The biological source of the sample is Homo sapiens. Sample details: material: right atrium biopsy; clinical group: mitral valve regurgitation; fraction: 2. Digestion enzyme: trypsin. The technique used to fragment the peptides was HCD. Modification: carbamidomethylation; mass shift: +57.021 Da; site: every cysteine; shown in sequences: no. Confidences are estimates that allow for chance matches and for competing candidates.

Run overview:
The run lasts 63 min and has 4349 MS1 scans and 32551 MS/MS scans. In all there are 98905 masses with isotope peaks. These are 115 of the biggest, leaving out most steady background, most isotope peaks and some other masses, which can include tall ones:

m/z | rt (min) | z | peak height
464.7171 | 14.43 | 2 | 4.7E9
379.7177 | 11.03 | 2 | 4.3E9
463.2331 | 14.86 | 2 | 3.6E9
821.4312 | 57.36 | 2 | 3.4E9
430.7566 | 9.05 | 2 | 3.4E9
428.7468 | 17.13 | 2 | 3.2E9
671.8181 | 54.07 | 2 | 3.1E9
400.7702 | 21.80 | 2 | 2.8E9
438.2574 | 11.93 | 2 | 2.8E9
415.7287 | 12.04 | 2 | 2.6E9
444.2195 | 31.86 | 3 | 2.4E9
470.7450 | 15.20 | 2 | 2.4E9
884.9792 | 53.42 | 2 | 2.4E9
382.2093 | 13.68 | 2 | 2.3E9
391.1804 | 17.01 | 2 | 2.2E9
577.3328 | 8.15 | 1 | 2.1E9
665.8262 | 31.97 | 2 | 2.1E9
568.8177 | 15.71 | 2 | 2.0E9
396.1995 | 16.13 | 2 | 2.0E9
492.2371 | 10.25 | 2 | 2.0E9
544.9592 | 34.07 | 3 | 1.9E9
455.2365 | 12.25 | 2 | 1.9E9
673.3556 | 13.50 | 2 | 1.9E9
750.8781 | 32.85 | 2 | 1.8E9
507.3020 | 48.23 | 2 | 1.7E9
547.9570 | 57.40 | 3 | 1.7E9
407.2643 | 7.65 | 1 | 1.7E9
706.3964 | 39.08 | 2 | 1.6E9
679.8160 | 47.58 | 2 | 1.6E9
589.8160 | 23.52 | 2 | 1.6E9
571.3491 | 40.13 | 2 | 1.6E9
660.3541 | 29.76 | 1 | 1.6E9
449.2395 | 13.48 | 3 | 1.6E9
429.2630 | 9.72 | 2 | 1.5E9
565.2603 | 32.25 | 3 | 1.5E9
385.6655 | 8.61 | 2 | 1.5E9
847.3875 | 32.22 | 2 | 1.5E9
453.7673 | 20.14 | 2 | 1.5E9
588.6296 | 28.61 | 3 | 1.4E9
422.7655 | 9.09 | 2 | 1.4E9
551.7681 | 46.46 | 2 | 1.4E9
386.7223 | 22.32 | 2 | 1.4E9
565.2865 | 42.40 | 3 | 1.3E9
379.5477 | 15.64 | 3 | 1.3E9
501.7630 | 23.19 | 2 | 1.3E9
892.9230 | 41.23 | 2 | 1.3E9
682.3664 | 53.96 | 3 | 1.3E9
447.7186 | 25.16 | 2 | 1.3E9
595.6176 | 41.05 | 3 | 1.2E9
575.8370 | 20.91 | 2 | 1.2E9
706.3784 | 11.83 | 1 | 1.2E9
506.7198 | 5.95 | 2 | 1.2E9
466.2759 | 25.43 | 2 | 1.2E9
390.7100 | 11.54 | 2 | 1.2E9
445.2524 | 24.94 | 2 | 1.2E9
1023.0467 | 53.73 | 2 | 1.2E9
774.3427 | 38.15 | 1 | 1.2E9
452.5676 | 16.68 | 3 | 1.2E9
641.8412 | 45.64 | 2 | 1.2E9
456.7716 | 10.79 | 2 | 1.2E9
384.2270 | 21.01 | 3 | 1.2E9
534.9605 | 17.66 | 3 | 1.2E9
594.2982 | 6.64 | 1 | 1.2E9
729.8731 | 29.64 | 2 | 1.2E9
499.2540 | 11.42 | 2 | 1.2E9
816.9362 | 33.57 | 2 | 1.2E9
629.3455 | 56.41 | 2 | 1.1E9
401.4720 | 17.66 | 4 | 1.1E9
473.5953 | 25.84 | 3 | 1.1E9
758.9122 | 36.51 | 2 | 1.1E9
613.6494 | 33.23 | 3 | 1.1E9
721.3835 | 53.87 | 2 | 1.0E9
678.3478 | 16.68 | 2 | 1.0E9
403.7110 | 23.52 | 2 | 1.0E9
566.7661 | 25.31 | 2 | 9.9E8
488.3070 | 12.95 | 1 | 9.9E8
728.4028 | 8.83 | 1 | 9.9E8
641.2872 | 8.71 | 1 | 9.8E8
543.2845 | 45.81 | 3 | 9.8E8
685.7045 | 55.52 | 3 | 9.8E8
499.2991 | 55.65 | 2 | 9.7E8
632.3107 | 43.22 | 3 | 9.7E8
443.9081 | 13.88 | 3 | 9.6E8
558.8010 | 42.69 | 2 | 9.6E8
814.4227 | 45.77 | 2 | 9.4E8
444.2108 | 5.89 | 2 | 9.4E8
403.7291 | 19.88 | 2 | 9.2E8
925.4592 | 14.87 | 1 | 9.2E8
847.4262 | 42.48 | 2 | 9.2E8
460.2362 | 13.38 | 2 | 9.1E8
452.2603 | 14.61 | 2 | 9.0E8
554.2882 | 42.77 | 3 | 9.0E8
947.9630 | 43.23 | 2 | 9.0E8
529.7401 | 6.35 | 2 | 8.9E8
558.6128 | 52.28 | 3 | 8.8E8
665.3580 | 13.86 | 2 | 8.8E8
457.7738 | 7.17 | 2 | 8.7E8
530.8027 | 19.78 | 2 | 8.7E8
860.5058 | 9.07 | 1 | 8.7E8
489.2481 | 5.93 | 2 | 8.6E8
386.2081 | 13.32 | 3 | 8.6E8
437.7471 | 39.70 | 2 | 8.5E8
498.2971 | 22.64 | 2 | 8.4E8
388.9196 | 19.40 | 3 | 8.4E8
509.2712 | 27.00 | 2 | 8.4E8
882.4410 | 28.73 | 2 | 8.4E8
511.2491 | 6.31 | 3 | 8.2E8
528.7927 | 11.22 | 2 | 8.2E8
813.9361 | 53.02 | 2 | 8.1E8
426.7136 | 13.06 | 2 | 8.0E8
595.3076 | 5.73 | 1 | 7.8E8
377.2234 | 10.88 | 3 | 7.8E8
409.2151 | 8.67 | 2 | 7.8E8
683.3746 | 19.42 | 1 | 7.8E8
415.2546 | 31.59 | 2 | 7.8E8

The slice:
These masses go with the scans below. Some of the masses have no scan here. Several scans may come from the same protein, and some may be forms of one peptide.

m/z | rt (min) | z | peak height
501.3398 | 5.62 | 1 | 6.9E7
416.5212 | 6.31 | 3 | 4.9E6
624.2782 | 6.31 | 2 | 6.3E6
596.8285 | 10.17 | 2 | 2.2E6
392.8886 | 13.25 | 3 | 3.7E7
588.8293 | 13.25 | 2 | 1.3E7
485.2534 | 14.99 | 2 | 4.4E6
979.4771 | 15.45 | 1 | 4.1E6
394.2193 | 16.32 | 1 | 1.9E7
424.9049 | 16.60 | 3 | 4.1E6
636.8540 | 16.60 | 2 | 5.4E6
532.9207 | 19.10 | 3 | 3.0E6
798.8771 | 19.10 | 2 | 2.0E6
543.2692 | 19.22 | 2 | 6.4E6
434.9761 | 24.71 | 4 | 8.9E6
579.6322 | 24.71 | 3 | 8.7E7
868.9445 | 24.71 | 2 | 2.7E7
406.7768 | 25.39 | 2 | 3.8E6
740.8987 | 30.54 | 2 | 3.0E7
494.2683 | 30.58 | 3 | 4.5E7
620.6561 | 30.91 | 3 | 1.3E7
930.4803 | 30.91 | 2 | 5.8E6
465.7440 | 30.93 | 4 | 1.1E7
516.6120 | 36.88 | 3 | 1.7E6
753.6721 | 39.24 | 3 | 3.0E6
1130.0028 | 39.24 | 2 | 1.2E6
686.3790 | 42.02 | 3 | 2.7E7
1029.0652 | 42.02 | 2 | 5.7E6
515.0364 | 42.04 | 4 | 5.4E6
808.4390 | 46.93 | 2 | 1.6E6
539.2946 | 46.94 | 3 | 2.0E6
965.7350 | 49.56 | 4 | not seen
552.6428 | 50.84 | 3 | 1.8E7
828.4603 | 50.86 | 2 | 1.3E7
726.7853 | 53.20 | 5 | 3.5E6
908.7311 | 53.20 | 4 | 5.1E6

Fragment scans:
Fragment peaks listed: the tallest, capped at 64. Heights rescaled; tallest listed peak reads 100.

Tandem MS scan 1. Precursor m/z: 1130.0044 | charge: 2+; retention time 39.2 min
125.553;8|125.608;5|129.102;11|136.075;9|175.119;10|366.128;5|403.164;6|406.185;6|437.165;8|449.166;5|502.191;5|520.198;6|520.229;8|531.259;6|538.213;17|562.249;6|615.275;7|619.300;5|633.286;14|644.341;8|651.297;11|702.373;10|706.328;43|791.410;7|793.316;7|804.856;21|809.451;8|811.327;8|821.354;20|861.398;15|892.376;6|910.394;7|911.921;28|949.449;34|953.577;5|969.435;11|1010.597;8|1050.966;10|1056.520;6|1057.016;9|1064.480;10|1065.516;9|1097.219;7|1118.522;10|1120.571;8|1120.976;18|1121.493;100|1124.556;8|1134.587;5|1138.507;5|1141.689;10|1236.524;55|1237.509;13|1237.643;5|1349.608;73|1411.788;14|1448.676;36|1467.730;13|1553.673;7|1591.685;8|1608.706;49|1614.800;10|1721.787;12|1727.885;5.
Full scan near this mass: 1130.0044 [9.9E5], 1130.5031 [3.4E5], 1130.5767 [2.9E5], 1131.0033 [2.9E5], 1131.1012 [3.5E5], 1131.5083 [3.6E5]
First choice: ASYDTLCVLDGDKDSVNCAR (confidence 99%)
Fragment matches:
imm. Y 136.08
y1 175.12
internal SYD 366.13
y3 406.19
b4 437.17
b5-H2O 520.20
y4 520.23
b5 538.21
y5 619.30
b6-H2O 633.29
b6 651.30
y6 706.33
b7-H2O 793.32
y14 2+ 804.86
b7 811.33
y7 821.35
y15 2+ 861.40
b8-H2O 892.38
b8 910.39
y16 2+ 911.92
y8 949.45
y17 2+ 969.44
y18 2+ 1050.97
y9 1064.48
y10 1121.49
b10 1138.51
y11 1236.52
y12 1349.61
y13 1448.68
b14 1553.67
y14-NH3 1591.69
y14 1608.71
y15 1721.79

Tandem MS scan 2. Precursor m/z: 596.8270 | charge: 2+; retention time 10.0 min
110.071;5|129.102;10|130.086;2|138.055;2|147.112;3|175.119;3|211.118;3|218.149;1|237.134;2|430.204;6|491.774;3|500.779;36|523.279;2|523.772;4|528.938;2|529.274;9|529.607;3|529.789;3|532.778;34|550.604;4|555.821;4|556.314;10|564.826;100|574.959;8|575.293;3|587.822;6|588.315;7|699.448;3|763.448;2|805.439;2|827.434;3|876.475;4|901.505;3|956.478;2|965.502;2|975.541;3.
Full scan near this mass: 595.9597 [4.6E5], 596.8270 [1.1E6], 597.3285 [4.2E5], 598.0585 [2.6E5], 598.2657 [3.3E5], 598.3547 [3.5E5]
First choice: ARSDM(+15.99)LLSRK (confidence 90%)
Fragment matches:
y1-H2O 129.10
y1-NH3 130.09
y1 147.11
b2-NH3 211.12
b4 430.20
b9 2+ 523.77
prec-CH4SO 2+ 564.83
prec-H2O 2+ 587.82
prec-NH3 2+ 588.32
y6-CH4SO 699.45
y6 763.45
y8-CH4SO 901.51
y8 965.50

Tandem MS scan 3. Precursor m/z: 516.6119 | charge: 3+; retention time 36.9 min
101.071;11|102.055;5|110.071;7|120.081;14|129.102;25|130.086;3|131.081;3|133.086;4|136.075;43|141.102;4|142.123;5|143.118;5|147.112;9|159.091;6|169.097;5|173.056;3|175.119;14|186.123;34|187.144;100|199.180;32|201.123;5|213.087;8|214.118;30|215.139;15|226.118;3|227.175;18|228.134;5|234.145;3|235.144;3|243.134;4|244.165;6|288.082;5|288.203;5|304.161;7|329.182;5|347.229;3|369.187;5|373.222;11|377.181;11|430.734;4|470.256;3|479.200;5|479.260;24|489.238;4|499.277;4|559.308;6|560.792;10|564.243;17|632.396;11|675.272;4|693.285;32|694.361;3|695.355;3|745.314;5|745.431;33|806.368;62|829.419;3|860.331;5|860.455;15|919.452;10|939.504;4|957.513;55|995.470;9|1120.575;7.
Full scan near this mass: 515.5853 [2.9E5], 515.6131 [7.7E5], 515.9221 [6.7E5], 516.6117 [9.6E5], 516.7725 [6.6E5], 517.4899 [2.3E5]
First choice: TINVYPN(+0.98)FRPTPK (confidence 99%)
Fragment matches:
imm. F 120.08
y1-H2O 129.10
y1-NH3 130.09
imm. Y 136.08
y1 147.11
internal NV-CO 186.12
a2 187.14
internal PN(+0.98) 213.09
internal NV 214.12
b2 215.14
internal IN 228.13
y2 244.17
b3 329.18
y6 2+ 373.22
internal NVY 377.18
y7 2+ 430.73
y8-H2O 2+ 470.26
y8 2+ 479.26
y9 2+ 560.79
y6 745.43
y7 860.46
y8-H2O 939.50
y8 957.51
y9 1120.58

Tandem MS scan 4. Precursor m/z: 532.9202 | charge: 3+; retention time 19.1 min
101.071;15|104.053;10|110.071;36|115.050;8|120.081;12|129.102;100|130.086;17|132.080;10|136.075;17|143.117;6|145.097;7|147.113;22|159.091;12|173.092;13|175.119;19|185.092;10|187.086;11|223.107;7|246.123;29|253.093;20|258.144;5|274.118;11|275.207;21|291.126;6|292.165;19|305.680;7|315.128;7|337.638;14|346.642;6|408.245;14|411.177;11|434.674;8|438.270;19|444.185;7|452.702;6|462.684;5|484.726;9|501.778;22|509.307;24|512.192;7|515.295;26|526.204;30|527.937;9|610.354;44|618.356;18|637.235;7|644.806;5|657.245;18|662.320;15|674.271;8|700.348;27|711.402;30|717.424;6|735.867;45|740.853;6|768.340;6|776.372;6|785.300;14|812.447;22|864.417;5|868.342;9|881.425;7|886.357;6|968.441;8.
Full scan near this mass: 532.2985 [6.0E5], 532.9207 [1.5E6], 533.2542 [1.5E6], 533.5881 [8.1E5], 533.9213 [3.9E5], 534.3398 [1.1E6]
First choice: SWHDMQTTTAYKK (confidence 99%)
Fragment matches:
imm. Q 101.07
imm. M 104.05
imm. H 110.07
y1-H2O 129.10
y1-NH3 130.09
imm. Y 136.08
internal TA-CO 145.10
y1 147.11
imm. W 159.09
internal TA 173.09
a2 246.12
internal HD 253.09
b2 274.12
y2 275.21
internal YK 292.17
y5 2+ 305.68
b3 411.18
b7-H2O 2+ 434.67
y3 438.27
y4 509.31
internal HDMQ 512.19
b4 526.20
y5 610.35
b5 657.25
y11 2+ 662.32
y6 711.40
b6 785.30
y7 812.45
b7-H2O 868.34
b7 886.36

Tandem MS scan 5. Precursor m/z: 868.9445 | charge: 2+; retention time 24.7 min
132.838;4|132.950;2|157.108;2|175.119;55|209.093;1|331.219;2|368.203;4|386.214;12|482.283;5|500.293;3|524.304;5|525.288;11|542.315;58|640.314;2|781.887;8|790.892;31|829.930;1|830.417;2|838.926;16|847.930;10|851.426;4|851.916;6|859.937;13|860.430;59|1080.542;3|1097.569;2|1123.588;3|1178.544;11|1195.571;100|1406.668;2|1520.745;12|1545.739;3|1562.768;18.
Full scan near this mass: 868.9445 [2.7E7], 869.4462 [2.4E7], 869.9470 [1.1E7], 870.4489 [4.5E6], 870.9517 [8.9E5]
First choice: REYLLQYNDPNRR (confidence 90%)
Fragment matches:
y1-H2O 157.11
y1 175.12
y2 331.22
internal PNR 368.20
y4-H2O 524.30
y4-NH3 525.29
y4 542.32
y5-NH3 640.31
b12 2+ 781.89
y12 2+ 790.89
prec-H2O 2+ 859.94
prec-NH3 2+ 860.43
b8 1080.54
b9-NH3 1178.54
b9 1195.57
b11 1406.67
b12-NH3 1545.74
b12 1562.77

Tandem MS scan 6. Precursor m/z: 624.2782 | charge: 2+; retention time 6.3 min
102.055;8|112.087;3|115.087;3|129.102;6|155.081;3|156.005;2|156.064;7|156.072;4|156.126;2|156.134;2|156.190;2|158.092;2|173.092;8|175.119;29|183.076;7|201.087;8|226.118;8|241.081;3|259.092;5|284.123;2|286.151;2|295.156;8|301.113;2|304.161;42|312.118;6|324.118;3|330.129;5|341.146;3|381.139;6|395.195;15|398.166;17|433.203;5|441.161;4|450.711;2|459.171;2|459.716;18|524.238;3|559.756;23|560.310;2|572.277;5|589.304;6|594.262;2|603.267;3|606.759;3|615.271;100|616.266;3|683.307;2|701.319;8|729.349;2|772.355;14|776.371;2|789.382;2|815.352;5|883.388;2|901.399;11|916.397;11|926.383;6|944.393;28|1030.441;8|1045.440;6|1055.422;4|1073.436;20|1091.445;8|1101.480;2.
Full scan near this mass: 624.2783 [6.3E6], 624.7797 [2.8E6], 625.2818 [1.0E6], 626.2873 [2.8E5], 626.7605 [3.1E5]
First choice: EAEEAEREER (confidence 99%)
Fragment matches:
a1 102.06
imm. R-NH3 112.09
y1-NH3 158.09
a2 173.09
y1 175.12
b2-H2O 183.08
b2 201.09
internal EE-H2O 241.08
internal EE 259.09
y2-H2O 286.15
y2 304.16
b3-H2O 312.12
b3 330.13
y6 2+ 395.20
y3 433.20
b4-H2O 441.16
y7-H2O 2+ 450.71
b4 459.17
y7 2+ 459.72
y8 2+ 524.24
y9 2+ 559.76
y4-NH3 572.28
y4 589.30
prec-H2O 2+ 615.27
y5-NH3 701.32
y6-NH3 772.36
y6 789.38
b7 815.35
y7-NH3 901.40
a8 916.40
b8-H2O 926.38
b8 944.39
y8-NH3 1030.44
a9 1045.44
b9-H2O 1055.42
b9 1073.44
y9-NH3 1101.48

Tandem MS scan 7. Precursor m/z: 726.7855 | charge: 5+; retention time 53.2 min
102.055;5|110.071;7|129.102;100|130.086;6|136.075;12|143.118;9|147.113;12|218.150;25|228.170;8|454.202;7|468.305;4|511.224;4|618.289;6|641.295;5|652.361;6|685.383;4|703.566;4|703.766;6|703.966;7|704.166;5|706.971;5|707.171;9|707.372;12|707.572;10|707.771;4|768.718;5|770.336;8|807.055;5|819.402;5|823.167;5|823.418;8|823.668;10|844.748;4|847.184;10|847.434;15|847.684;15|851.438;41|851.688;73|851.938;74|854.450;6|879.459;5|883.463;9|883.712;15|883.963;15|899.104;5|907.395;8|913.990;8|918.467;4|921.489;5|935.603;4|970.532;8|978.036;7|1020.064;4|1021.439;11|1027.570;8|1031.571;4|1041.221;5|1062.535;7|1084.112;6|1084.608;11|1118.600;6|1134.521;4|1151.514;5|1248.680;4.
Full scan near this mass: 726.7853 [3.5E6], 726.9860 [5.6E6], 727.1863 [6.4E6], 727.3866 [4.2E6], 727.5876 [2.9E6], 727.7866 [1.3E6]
First choice: VKLERPVIYIDQTRENVLVETLNHEMYEAK (confidence 99%)
Fragment matches:
imm. E 102.06
imm. H 110.07
y1-H2O 129.10
y1-NH3 130.09
imm. Y 136.08
y1 147.11
y2 218.15
b2 228.17
y7 2+ 454.20
b8 2+ 468.31
y8 2+ 511.22
y10 2+ 618.29
y5 641.30
b16 3+ 652.36
b17 3+ 685.38
y29 5+ 706.97
y29 5+ isotope 707.17
y29 5+ 2nd isotope 707.37
y29 5+ 3rd isotope 707.57
y19 3+ 768.72
y6 770.34
y20 3+ 807.06
y21 3+ 844.75
y22 3+ 899.10
y7 907.40
b8 935.60
b16 2+ 978.04
y8 1021.44
b17 2+ 1027.57
b18 2+ 1084.11
b18 2+ isotope 1084.61
y9 1134.52

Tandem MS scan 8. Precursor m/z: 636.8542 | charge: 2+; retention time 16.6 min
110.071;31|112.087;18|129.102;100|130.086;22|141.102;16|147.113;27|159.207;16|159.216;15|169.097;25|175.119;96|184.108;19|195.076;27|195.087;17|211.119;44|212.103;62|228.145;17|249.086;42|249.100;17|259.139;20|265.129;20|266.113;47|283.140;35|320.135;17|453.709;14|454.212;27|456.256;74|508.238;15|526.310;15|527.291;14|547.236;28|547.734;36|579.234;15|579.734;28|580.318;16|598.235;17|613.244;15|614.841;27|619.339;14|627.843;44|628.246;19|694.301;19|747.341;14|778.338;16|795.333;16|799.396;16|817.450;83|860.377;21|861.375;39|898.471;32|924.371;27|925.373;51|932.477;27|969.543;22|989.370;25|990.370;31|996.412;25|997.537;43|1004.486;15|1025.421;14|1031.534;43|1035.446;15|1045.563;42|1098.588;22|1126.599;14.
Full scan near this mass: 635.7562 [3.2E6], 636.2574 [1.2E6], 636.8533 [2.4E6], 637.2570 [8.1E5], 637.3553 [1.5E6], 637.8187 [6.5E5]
First choice: ARIDQNTVVTR (confidence 99%)
Fragment matches:
imm. R-NH3 112.09
y1 175.12
b2-NH3 211.12
b2 228.15
y2-NH3 259.14
b4 456.26
prec-H2O 2+ 627.84
y7 817.45
b8 898.47
y8 932.48
a9 969.54
b9 997.54
y9 1045.56
b10 1098.59

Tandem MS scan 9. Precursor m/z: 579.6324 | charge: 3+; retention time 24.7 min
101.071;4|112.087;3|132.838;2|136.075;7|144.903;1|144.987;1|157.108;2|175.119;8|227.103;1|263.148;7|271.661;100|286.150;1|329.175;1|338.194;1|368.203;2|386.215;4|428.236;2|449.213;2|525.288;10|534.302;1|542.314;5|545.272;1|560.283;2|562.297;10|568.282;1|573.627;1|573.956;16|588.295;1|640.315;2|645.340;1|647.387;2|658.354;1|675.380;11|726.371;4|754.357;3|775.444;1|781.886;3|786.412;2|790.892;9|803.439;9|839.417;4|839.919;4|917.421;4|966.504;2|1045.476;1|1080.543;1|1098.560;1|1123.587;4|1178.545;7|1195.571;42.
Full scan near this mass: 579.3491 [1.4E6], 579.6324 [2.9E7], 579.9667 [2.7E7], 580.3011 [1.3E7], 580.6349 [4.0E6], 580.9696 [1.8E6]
Same neutral mass as scan 5, at another charge and at about the same time. Shared peaks include that scan's b8, b9, b12 2+, y1, y4 and y12 2+.
First choice: REYLLQYNDPNRR (confidence 99%)
Fragment matches:
imm. Q 101.07
imm. R-NH3 112.09
imm. Y 136.08
y1-H2O 157.11
y1 175.12
y4-NH3 2+ 263.15
y4 2+ 271.66
b2 286.15
y5 2+ 329.18
b5 2+ 338.19
internal PNR 368.20
y3-NH3 428.24
b3 449.21
y4-NH3 525.29
a4 534.30
y4 542.31
b4-NH3 545.27
b4 562.30
prec-H2O 3+ 573.63
prec-NH3 3+ 573.96
y9 2+ 588.30
y5-NH3 640.32
a5 647.39
b5-NH3 658.35
b5 675.38
y11 2+ 726.37
y6-NH3 754.36
a6 775.44
b12 2+ 781.89
b6-NH3 786.41
y12 2+ 790.89
b6 803.44
y7-NH3 917.42
b7 966.50
y8-NH3 1045.48
b8 1080.54
b9-NH3 1178.55
b9 1195.57

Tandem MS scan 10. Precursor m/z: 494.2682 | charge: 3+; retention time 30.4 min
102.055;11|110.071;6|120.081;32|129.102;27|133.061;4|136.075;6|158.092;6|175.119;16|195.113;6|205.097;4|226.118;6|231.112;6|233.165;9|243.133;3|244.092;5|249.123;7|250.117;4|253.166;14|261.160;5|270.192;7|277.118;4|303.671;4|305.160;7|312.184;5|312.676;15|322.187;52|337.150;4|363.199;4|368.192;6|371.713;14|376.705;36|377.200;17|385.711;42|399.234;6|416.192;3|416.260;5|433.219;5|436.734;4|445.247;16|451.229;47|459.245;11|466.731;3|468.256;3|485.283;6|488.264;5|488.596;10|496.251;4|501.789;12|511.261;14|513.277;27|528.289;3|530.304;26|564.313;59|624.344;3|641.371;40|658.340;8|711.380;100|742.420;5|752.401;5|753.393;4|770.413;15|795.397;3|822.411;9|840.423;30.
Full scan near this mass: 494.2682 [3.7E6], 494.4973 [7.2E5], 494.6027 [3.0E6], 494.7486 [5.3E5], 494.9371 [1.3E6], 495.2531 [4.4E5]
First choice: LRENKEFLEFR (confidence 99%)
Fragment matches:
imm. E 102.06
imm. F 120.08
y1-NH3 158.09
y1 175.12
y3 2+ 226.12
internal FL-CO 233.17
internal LE 243.13
internal EN 244.09
internal EF-CO 249.12
b2-NH3 253.17
internal FL 261.16
b2 270.19
internal EF 277.12
y2-NH3 305.16
b5-H2O 2+ 312.18
b5-NH3 2+ 312.68
y2 322.19
b6-H2O 2+ 376.71
b6-NH3 2+ 377.20
b6 2+ 385.71
b3 399.23
y3-H2O 433.22
y3 451.23
b7 2+ 459.25
a4 485.28
prec-H2O 3+ 488.26
prec-NH3 3+ 488.60
b4-NH3 496.25
b4 513.28
internal RENK 528.29
y4 564.31
b5-NH3 624.34
b5 641.37
y5 711.38
a6 742.42
b6-H2O 752.40
b6-NH3 753.39
b6 770.41
y6-H2O 822.41
y6 840.42

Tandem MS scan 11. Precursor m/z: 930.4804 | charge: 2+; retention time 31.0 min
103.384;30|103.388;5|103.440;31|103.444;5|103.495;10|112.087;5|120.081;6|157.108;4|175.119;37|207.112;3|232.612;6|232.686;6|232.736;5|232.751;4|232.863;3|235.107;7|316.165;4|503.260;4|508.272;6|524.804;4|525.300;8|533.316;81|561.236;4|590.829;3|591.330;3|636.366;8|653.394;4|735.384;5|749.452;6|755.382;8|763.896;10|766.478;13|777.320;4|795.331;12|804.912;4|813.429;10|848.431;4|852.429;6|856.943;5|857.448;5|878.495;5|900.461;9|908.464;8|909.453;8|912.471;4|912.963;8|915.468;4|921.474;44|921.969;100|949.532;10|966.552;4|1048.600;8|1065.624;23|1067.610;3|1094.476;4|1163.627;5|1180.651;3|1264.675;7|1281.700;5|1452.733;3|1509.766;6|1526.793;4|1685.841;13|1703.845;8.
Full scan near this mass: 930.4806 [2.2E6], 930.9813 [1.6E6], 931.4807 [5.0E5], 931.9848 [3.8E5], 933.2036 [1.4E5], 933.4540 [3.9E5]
First choice: FSVGGMTDVAEIKGHRR (confidence 99%)
Fragment matches:
imm. R-NH3 112.09
imm. F 120.08
y1-H2O 157.11
y1 175.12
a2 207.11
b2 235.11
b3-H2O 316.17
y4-NH3 508.27
y9-NH3 2+ 524.80
y4 525.30
y9 2+ 533.32
y10 2+ 590.83
y10 2+ isotope 591.33
y5-NH3 636.37
y5 653.39
y13 2+ 735.38
y6-NH3 749.45
y14-NH3 2+ 755.38
y14 2+ 763.90
y6 766.48
b8-H2O 777.32
b8 795.33
y15-NH3 2+ 804.91
y15 2+ 813.43
y16-NH3 2+ 848.43
y16 2+ 856.94
y16 2+ isotope 857.45
y7-NH3 878.50
prec-H2O 2+ 921.47
prec-NH3 2+ 921.97
y8-NH3 949.53
y8 966.55
y9-NH3 1048.60
y9 1065.62
b11 1094.48
y10-NH3 1163.63
y10 1180.65
y11-NH3 1264.68
y11 1281.70
y13-NH3 1452.73
y14-NH3 1509.77
y14 1526.79
b16 1685.84

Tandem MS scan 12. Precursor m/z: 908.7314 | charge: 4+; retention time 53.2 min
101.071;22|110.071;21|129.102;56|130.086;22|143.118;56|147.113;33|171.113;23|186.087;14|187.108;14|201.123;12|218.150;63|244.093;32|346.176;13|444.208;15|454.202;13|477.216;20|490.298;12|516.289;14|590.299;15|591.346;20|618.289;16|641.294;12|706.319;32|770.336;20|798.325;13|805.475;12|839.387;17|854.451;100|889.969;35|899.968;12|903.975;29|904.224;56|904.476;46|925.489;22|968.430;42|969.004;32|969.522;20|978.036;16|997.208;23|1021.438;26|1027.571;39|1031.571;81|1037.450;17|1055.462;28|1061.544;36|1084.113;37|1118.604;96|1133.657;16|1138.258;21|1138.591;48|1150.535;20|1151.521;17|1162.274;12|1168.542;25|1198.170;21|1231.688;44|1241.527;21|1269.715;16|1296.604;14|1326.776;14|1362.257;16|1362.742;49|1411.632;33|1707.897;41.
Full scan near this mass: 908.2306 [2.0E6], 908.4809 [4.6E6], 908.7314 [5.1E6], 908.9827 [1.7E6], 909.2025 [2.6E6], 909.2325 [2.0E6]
First choice: VKLERPVIYIDQTRENVLVETLNHEMYEAK picked at isotope +2 (confidence 90%)
Fragment matches:
imm. Q 101.07
imm. H 110.07
y1-H2O 129.10
y1-NH3 130.09
y1 147.11
y2-NH3 201.12
y2 218.15
y7 2+ 454.20
y10 2+ 618.29
y5 641.29
y6 770.34
prec-NH3 4+ 903.98
prec-NH3 4+ isotope 904.22
prec-NH3 4+ 2nd isotope 904.48
b16-NH3 2+ 969.52
b16 2+ 978.04
b25 3+ 997.21
y8 1021.44
b17 2+ 1027.57
b18 2+ 1084.11
b19 2+ 1133.66
b28 3+ 1138.26
b28 3+ isotope 1138.59
b20 2+ 1198.17
b11 1326.78
b23 2+ 1362.26

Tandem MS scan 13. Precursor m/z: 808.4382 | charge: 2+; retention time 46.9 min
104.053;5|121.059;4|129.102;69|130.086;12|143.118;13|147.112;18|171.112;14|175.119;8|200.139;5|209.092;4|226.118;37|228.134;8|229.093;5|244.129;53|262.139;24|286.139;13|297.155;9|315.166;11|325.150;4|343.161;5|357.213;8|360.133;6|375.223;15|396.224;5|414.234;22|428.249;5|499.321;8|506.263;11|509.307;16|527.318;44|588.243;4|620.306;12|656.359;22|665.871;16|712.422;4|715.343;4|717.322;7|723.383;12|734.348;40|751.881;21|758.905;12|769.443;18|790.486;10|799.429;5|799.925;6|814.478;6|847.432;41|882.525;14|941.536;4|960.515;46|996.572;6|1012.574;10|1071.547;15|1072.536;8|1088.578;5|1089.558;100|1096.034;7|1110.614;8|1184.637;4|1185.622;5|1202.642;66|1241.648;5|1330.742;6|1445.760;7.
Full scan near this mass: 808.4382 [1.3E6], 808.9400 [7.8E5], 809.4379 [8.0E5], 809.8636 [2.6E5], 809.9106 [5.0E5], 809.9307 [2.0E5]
First choice: VADKIQ(+0.98)LINNMLDK (confidence 99%)
Fragment matches:
imm. M 104.05
y1-H2O 129.10
y1-NH3 130.09
a2 143.12
y1 147.11
b2 171.11
internal IN-CO 200.14
internal IN 228.13
internal NN 229.09
y2-H2O 244.13
y2 262.14
b3 286.14
internal ADK 315.17
y3-H2O 357.21
internal NNM 360.13
y3 375.22
b4-H2O 396.22
b4 414.23
internal ADKI 428.25
a5 499.32
y4 506.26
b5-H2O 509.31
b5 527.32
y5 620.31
b6 656.36
y11 2+ 665.87
y6-NH3 717.32
y12 2+ 723.38
y6 734.35
y13 2+ 758.91
b7 769.44
prec-H2O 2+ 799.43
prec-NH3 2+ 799.93
y7 847.43
b8 882.53
y8 960.52
b9 996.57
y9-H2O 1071.55
y9-NH3 1072.54
y9 1089.56
b10 1110.61
y10-H2O 1184.64
y10-NH3 1185.62
y10 1202.64
b11 1241.65
y11 1330.74
y12 1445.76

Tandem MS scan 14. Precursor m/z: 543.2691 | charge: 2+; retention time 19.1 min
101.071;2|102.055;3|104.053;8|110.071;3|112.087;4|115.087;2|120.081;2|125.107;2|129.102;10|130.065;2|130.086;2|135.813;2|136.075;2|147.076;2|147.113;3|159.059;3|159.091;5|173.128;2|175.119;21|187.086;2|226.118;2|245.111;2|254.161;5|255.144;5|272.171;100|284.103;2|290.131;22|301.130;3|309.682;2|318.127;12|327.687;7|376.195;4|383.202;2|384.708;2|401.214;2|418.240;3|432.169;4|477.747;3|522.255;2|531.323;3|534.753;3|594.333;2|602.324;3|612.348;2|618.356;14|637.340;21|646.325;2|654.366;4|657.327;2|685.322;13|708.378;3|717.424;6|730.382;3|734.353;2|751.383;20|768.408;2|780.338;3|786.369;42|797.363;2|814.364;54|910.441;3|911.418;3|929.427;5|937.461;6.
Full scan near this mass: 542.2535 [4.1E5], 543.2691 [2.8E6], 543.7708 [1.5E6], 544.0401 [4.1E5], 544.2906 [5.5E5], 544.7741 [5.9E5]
First choice: MWNPREPR (confidence 99%)
Fragment matches:
imm. E 102.06
imm. M 104.05
imm. R-NH3 112.09
imm. W 159.09
y1 175.12
y2-H2O 254.16
y2-NH3 255.14
y2 272.17
a2 290.13
internal WN 301.13
b2 318.13
y5 2+ 327.69
y6-NH3 2+ 376.20
y3-H2O 383.20
y6 2+ 384.71
y3 401.21
b3 432.17
y7 2+ 477.75
prec-NH3 2+ 534.75
y5-NH3 637.34
y5 654.37
a5 657.33
b5 685.32
y6-NH3 751.38
y6 768.41
a6 786.37
b6 814.36
b7 911.42
y7-NH3 937.46

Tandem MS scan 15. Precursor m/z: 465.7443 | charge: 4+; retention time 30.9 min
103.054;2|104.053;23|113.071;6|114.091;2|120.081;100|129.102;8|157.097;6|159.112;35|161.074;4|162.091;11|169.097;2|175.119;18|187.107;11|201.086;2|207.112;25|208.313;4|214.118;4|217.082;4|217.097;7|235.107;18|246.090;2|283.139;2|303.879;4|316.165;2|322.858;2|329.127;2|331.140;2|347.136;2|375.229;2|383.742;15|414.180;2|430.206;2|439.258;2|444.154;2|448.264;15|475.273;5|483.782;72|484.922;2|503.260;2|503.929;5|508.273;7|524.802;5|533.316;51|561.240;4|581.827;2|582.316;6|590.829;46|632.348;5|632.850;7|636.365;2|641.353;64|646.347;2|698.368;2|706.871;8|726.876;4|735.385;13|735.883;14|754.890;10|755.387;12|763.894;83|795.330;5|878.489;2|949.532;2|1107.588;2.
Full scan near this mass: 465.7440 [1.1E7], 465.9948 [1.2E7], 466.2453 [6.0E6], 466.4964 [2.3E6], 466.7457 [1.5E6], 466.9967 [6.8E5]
Same neutral mass as scan 11, in a different charge state and at about the same time. The peaks in common include that scan's b2, b8, y1, y9 2+, y10 2+, y13 2+ and y14 2+.
First choice: FSVGGMTDVAEIKGHRR (confidence 99%)
Fragment matches:
imm. M 104.05
imm. F 120.08
internal VG-CO 129.10
internal VG 157.10
internal SV-CO 159.11
internal SV-H2O 169.10
y1 175.12
internal SV 187.11
internal AE 201.09
a2 207.11
internal VGG 214.12
internal TD 217.08
b2-H2O 217.10
b2 235.11
internal GGM 246.09
b3-H2O 316.17
y8 3+ 322.86
internal GGMT 347.14
y6-NH3 2+ 375.23
y6 2+ 383.74
b5-H2O 430.21
y7-H2O 2+ 439.26
y7 2+ 448.26
y8-NH3 2+ 475.27
y8 2+ 483.78
y4-NH3 508.27
y9-NH3 2+ 524.80
y9 2+ 533.32
y10-H2O 2+ 581.83
y10-NH3 2+ 582.32
y10 2+ 590.83
y11-H2O 2+ 632.35
y11-H2O 2+ isotope 632.85
y5-NH3 636.37
y11 2+ 641.35
y12 2+ 706.87
y13-NH3 2+ 726.88
y13 2+ 735.39
y13 2+ isotope 735.88
y14-H2O 2+ 754.89
y14-NH3 2+ 755.39
y14 2+ 763.89
b8 795.33
y7-NH3 878.49
y8-NH3 949.53

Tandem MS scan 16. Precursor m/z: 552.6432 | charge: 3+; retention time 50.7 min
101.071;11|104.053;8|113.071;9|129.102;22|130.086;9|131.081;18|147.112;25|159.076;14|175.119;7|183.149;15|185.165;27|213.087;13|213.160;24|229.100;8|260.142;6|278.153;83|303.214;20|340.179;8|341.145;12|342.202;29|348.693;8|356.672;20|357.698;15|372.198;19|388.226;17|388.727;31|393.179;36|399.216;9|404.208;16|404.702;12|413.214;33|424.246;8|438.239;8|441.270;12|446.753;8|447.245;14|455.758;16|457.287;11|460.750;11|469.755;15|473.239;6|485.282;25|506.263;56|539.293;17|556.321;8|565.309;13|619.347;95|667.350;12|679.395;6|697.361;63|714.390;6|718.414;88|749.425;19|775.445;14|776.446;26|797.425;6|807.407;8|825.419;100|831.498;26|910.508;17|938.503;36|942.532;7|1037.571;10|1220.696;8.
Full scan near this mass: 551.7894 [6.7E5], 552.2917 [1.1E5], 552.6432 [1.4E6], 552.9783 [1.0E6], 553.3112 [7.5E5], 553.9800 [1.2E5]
First choice: GTGRIPDQLVILDMK (confidence 99%)
Fragment matches:
imm. Q 101.07
imm. M 104.05
y1-H2O 129.10
y1-NH3 130.09
a2 131.08
y1 147.11
b2 159.08
internal LV-CO 185.17
internal PD 213.09
internal LV 213.16
y2-H2O 260.14
y2 278.15
b7-H2O 2+ 340.18
internal PDQ 341.15
internal ILD 342.20
b4 372.20
y3 393.18
b8-H2O 2+ 404.21
b8-NH3 2+ 404.70
b8 2+ 413.21
internal VILD 441.27
a5 457.29
b9-H2O 2+ 460.75
b9 2+ 469.76
internal ILDM 473.24
b5 485.28
y4 506.26
b6-NH3 565.31
y5 619.35
b7 697.36
y6 718.41
y13 2+ 749.43
a8 797.43
b8-H2O 807.41
b8 825.42
y7 831.50
a9 910.51
b9 938.50
y8-NH3 942.53
b10 1037.57

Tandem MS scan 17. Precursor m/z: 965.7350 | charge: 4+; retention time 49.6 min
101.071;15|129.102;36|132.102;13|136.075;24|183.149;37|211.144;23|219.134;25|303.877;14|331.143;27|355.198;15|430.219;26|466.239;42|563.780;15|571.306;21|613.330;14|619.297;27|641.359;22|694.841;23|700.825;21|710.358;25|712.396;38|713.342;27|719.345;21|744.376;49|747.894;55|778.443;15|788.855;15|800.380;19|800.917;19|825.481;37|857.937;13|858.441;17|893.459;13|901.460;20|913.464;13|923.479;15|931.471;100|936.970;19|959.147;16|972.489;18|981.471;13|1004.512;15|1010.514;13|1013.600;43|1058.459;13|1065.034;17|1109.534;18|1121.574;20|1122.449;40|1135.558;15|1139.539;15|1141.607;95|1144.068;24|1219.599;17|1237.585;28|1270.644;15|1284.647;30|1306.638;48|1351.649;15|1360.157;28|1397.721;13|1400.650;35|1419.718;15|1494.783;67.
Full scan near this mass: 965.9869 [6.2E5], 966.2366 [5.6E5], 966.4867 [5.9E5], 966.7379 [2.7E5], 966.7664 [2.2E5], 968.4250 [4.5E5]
First choice: SKVGGTKPAGGDFGEVLNSAANASATTTEPLPEKTQESL (confidence 90%)
Fragment matches:
imm. Q 101.07
y1 132.10
internal PL-CO 183.15
internal PL 211.14
y2 219.13
b4-NH3 355.20
y8 2+ 466.24
y10 2+ 571.31
b7-NH3 641.36
b15 2+ 694.84
b23 3+ 710.36
internal PEKTQE 713.34
b16 2+ 744.38
b17 2+ 800.92
b18 2+ 857.94
b18 2+ isotope 858.44
b19 2+ 901.46
y8-H2O 913.46
y8 931.47
b20 2+ 936.97
b21 2+ 972.49
b23 2+ 1065.03
b25-NH3 2+ 1135.56
y10 1141.61
b25 2+ 1144.07
y11 1270.64
b29-NH3 2+ 1351.65
b29 2+ 1360.16

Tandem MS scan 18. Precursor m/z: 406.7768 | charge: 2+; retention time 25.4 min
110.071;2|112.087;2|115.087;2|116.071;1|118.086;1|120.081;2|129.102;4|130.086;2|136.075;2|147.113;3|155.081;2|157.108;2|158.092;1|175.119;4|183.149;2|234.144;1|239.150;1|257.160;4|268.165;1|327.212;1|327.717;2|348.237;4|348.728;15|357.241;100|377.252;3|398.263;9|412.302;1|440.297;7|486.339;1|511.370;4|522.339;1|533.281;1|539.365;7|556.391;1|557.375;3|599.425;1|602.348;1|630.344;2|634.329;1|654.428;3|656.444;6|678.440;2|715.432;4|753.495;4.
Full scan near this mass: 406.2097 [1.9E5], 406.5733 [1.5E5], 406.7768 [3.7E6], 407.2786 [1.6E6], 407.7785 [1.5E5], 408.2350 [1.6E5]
First choice: RGLLVRV (confidence 99%)
Fragment matches:
imm. R-NH3 112.09
y1 118.09
y2-NH3 257.16
b3 327.21
b6 2+ 348.24
prec-NH3 2+ 398.26
a4 412.30
b4 440.30
y4 486.34
a5 511.37
b5-NH3 522.34
b5 539.37
y5 599.43
y6 656.44
b6-NH3 678.44

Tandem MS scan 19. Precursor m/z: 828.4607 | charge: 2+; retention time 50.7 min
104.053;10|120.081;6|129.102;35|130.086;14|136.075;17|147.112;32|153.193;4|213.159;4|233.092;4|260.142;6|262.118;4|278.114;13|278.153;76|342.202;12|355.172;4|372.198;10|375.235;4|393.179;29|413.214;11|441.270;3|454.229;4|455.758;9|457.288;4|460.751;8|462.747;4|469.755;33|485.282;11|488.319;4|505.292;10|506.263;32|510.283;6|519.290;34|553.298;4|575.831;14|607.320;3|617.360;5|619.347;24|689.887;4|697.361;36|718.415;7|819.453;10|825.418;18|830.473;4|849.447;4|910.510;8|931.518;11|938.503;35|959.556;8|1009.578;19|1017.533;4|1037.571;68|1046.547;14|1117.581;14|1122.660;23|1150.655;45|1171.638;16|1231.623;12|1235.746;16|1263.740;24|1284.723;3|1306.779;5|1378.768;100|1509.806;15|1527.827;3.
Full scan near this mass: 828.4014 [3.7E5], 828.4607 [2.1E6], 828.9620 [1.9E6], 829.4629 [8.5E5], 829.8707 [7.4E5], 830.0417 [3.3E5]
Same neutral mass as scan 16, at another charge and at about the same time. Shared peaks include scan 16's b9 2+, b10, y1, y2, y3, y4, y5 and y6.
First choice: GTGRIPDQLVILDMK (confidence 99%)
Fragment matches:
imm. M 104.05
y1-H2O 129.10
y1-NH3 130.09
y1 147.11
internal LV 213.16
y2-H2O 260.14
y2 278.15
internal ILD 342.20
b4-NH3 355.17
b4 372.20
y3 393.18
b8 2+ 413.21
internal VILD 441.27
internal IPDQ 454.23
a5 457.29
b9-H2O 2+ 460.75
b9 2+ 469.76
b5 485.28
y4 506.26
b10-H2O 2+ 510.28
b10 2+ 519.29
internal PDQLV 553.30
b11 2+ 575.83
y5 619.35
b13 2+ 689.89
b7 697.36
y6 718.42
prec-H2O 2+ 819.45
b8 825.42
a9 910.51
b9 938.50
y8 959.56
a10 1009.58
b10 1037.57
a11 1122.66
b11 1150.66
y10 1171.64
a12 1235.75
b12 1263.74
y11 1284.72
b13 1378.77
b14 1509.81

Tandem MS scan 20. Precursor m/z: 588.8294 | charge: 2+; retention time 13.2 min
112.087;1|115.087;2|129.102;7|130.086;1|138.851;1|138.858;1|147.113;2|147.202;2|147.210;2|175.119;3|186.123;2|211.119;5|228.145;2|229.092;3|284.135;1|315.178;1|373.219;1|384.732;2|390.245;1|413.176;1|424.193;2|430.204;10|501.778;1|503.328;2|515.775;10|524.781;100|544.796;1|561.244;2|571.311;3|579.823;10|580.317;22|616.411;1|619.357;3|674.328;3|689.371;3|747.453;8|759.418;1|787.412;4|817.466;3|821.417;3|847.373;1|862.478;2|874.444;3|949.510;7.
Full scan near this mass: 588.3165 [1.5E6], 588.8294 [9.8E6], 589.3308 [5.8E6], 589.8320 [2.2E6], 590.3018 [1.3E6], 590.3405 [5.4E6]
Against scan 2, this peptide measures about 16.00 Da lighter. The peaks in common include that scan's b4 and y1. Shifted by that mass, divided by the ion's charge: scan 2's b9 2+ to 515.78, y6 to 747.45, y8 to 949.51.
First choice: ARSDMLLSRK (confidence 99%)
Fragment matches:
imm. R-NH3 112.09
y1-H2O 129.10
y1-NH3 130.09
y1 147.11
b2-NH3 211.12
b2 228.15
b3 315.18
y3-NH3 373.22
y3 390.25
b4-NH3 413.18
b4 430.20
y4 503.33
b9 2+ 515.78
y9-NH3 2+ 544.80
b5 561.24
prec-H2O 2+ 579.82
prec-NH3 2+ 580.32
y5 616.41
b6 674.33
y6 747.45
a7 759.42
b7 787.41
y7 862.48
b8 874.44
y8 949.51

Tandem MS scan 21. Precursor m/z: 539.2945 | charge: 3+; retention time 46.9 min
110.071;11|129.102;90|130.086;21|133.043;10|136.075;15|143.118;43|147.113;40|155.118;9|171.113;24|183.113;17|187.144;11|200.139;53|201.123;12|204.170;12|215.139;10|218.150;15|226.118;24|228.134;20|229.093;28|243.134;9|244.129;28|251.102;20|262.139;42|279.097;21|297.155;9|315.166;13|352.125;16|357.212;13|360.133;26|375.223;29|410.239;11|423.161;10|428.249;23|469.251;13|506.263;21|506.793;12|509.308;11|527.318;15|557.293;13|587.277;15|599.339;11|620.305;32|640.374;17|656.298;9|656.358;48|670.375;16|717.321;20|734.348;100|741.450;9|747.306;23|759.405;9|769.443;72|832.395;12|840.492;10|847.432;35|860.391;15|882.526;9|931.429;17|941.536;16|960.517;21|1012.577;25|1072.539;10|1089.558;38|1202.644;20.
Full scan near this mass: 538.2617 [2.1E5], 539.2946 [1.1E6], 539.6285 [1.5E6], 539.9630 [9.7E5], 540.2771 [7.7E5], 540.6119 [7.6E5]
The same neutral mass as scan 13, at another charge and at about the same time. The peaks in common include scan 13's y3, y4, y5, y6, y7, y8, y9 and y10.
First choice: VADKIQ(+0.98)LINNMLDK (confidence 99%)
Fragment matches:
y1-H2O 129.10
y1-NH3 130.09
a2 143.12
y1 147.11
b2 171.11
internal IN-CO 200.14
internal IQ(+0.98)-CO 215.14
internal IN 228.13
internal NN 229.09
internal IQ(+0.98) 243.13
y2-H2O 244.13
y2 262.14
internal ADK 315.17
y3-H2O 357.21
internal NNM 360.13
y3 375.22
internal ADKI 428.25
y4 506.26
b5-H2O 509.31
b5 527.32
y5 620.31
b6 656.36
y6-NH3 717.32
y6 734.35
a7 741.45
b7 769.44
y7 847.43
b8 882.53
y8 960.52
y9-NH3 1072.54
y9 1089.56
y10 1202.64

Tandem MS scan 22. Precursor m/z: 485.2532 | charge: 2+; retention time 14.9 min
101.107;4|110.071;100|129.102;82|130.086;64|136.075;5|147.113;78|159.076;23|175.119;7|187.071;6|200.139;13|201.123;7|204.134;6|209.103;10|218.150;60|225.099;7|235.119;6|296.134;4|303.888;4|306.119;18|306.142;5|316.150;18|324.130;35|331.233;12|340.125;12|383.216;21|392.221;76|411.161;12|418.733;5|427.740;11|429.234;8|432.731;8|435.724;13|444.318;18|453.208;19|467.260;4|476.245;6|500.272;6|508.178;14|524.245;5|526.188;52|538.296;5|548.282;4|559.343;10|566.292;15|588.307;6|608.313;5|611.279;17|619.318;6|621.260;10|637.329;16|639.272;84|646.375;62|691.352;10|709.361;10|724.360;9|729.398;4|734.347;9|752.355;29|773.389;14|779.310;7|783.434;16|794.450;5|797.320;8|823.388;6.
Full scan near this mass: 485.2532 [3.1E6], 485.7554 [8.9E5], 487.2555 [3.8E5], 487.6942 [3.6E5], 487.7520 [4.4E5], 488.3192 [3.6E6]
First choice: DAHSN(+0.98)LLAK (confidence 99%)
Fragment matches:
imm. K 101.11
imm. H 110.07
y1-H2O 129.10
y1-NH3 130.09
y1 147.11
a2 159.08
b2 187.07
y2-H2O 200.14
y2-NH3 201.12
internal AH 209.10
y2 218.15
internal HS 225.10
a3 296.13
b3-H2O 306.12
internal SN(+0.98)L 316.15
b3 324.13
y3 331.23
internal HSN(+0.98) 340.13
y7-H2O 2+ 383.22
y7 2+ 392.22
b4 411.16
y8-H2O 2+ 418.73
y8 2+ 427.74
internal SN(+0.98)LL 429.23
y4 444.32
internal HSN(+0.98)L 453.21
prec-H2O 2+ 476.25
b5-H2O 508.18
b5 526.19
y5 559.34
a6 611.28
b6-H2O 621.26
b6 639.27
y6 646.38
a7 724.36
b7-H2O 734.35
b7 752.36
y7 783.43
b8 823.39

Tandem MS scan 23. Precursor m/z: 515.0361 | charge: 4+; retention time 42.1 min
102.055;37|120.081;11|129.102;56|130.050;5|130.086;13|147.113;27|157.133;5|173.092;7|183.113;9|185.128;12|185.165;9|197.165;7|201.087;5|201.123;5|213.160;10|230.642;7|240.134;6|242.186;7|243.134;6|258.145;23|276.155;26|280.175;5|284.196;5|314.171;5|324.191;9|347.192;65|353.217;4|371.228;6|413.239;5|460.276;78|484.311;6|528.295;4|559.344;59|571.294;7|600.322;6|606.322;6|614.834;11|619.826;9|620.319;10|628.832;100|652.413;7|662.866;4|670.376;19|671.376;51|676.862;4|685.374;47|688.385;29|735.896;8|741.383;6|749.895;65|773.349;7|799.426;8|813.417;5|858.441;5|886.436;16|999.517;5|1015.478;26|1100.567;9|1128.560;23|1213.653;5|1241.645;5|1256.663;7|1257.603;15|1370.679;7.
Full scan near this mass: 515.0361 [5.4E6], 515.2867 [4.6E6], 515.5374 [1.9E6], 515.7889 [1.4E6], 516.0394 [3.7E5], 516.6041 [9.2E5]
First choice: KLELSDNRVSGGLEVLAEK (confidence 99%)
Fragment matches:
imm. E 102.06
y1-H2O 129.10
y1-NH3 130.09
y1 147.11
internal LA-CO 157.13
internal AE-CO 173.09
internal LS-H2O 183.11
internal LA 185.13
internal VL-CO 185.17
internal AE 201.09
internal LS 201.12
internal VL 213.16
y4 2+ 230.64
b2 242.19
internal LE 243.13
y2-H2O 258.15
y2 276.16
y5 2+ 280.18
internal VLA 284.20
internal LAE 314.17
y3 347.19
b3-H2O 353.22
b3 371.23
internal EVLA 413.24
y4 460.28
b4 484.31
b9 2+ 528.30
y5 559.34
b11 2+ 600.32
b12-H2O 2+ 619.83
b12-NH3 2+ 620.32
b12 2+ 628.83
y6-H2O 670.38
b13-NH3 2+ 676.86
b13 2+ 685.37
y6 688.39
b14-NH3 2+ 741.38
b14 2+ 749.90
b15 2+ 799.43
b12 1256.66

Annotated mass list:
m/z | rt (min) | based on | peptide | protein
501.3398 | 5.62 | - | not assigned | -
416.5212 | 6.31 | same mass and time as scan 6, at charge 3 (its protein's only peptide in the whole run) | EAEEAEREER | DDRGK1 (rests on one peptide)
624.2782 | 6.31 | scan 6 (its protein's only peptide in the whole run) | EAEEAEREER | DDRGK1 (rests on one peptide)
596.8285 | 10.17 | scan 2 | ARSDM(+15.99)LLSRK | NIPSNAP2
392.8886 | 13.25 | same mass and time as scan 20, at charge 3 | ARSDMLLSRK | NIPSNAP2
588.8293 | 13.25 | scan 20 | ARSDMLLSRK | NIPSNAP2
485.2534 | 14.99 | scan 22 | DAHSN(+0.98)LLAK | NIPSNAP2
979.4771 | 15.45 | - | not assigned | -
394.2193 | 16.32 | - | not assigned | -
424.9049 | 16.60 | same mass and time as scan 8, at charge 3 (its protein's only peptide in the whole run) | ARIDQNTVVTR | MTUS2 (rests on one peptide)
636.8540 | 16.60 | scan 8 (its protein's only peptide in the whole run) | ARIDQNTVVTR | MTUS2 (rests on one peptide)
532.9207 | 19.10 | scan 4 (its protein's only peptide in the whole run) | SWHDMQTTTAYKK | TPD52L1 (rests on one peptide)
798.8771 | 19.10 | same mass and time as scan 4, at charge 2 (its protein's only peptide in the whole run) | SWHDMQTTTAYKK | TPD52L1 (rests on one peptide)
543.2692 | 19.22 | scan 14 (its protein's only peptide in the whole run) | MWNPREPR | TMEM143 (rests on one peptide)
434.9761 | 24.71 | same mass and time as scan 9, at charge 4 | REYLLQYNDPNRR | NDUFB4
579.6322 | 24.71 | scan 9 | REYLLQYNDPNRR | NDUFB4
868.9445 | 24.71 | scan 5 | REYLLQYNDPNRR | NDUFB4
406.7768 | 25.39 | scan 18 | RGLLVRV | MAOB
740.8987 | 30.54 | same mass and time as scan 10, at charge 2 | LRENKEFLEFR | NIPSNAP2
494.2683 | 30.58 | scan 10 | LRENKEFLEFR | NIPSNAP2
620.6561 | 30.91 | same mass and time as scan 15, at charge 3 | FSVGGMTDVAEIKGHRR | LONP1
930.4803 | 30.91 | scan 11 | FSVGGMTDVAEIKGHRR | LONP1
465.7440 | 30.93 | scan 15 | FSVGGMTDVAEIKGHRR | LONP1
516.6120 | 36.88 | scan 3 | TINVYPN(+0.98)FRPTPK | NDUFB4
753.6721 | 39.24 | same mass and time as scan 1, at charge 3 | ASYDTLCVLDGDKDSVNCAR | USP9X
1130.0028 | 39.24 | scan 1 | ASYDTLCVLDGDKDSVNCAR | USP9X
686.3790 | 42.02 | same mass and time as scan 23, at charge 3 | KLELSDNRVSGGLEVLAEK | ANP32A
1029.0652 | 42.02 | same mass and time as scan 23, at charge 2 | KLELSDNRVSGGLEVLAEK | ANP32A
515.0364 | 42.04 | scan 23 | KLELSDNRVSGGLEVLAEK | ANP32A
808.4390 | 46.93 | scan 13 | VADKIQ(+0.98)LINNMLDK | PGK1
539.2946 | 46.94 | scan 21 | VADKIQ(+0.98)LINNMLDK | PGK1
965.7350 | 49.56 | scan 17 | SKVGGTKPAGGDFGEVLNSAANASATTTEPLPEKTQESL | TPD52
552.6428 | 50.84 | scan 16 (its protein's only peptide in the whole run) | GTGRIPDQLVILDMK | TMED10 (rests on one peptide)
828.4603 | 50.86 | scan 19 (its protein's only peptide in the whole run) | GTGRIPDQLVILDMK | TMED10 (rests on one peptide)
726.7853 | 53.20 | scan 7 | VKLERPVIYIDQTRENVLVETLNHEMYEAK | MAOB
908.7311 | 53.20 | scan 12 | VKLERPVIYIDQTRENVLVETLNHEMYEAK picked at isotope +2 | MAOB

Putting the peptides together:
- Scans 2, 10, 20 and 22: 3 peptides of Protein NipSnap homolog 2 (NIPSNAP2, O75323). These scans cover residues 59-67, 144-154 and 156-165 of its 286 residues.
- Scans 3, 5 and 9: 2 peptides of NADH dehydrogenase [ubiquinone] 1 beta subcomplex subunit 4 (NDUFB4, O95168). These scans cover residues 45-57 and 73-85 of its 129 residues.
- Scans 7, 12 and 18: 2 peptides of Amine oxidase [flavin-containing] B (MAOB, P27338). These scans cover residues 229-258 and 514-520 of its 520 residues.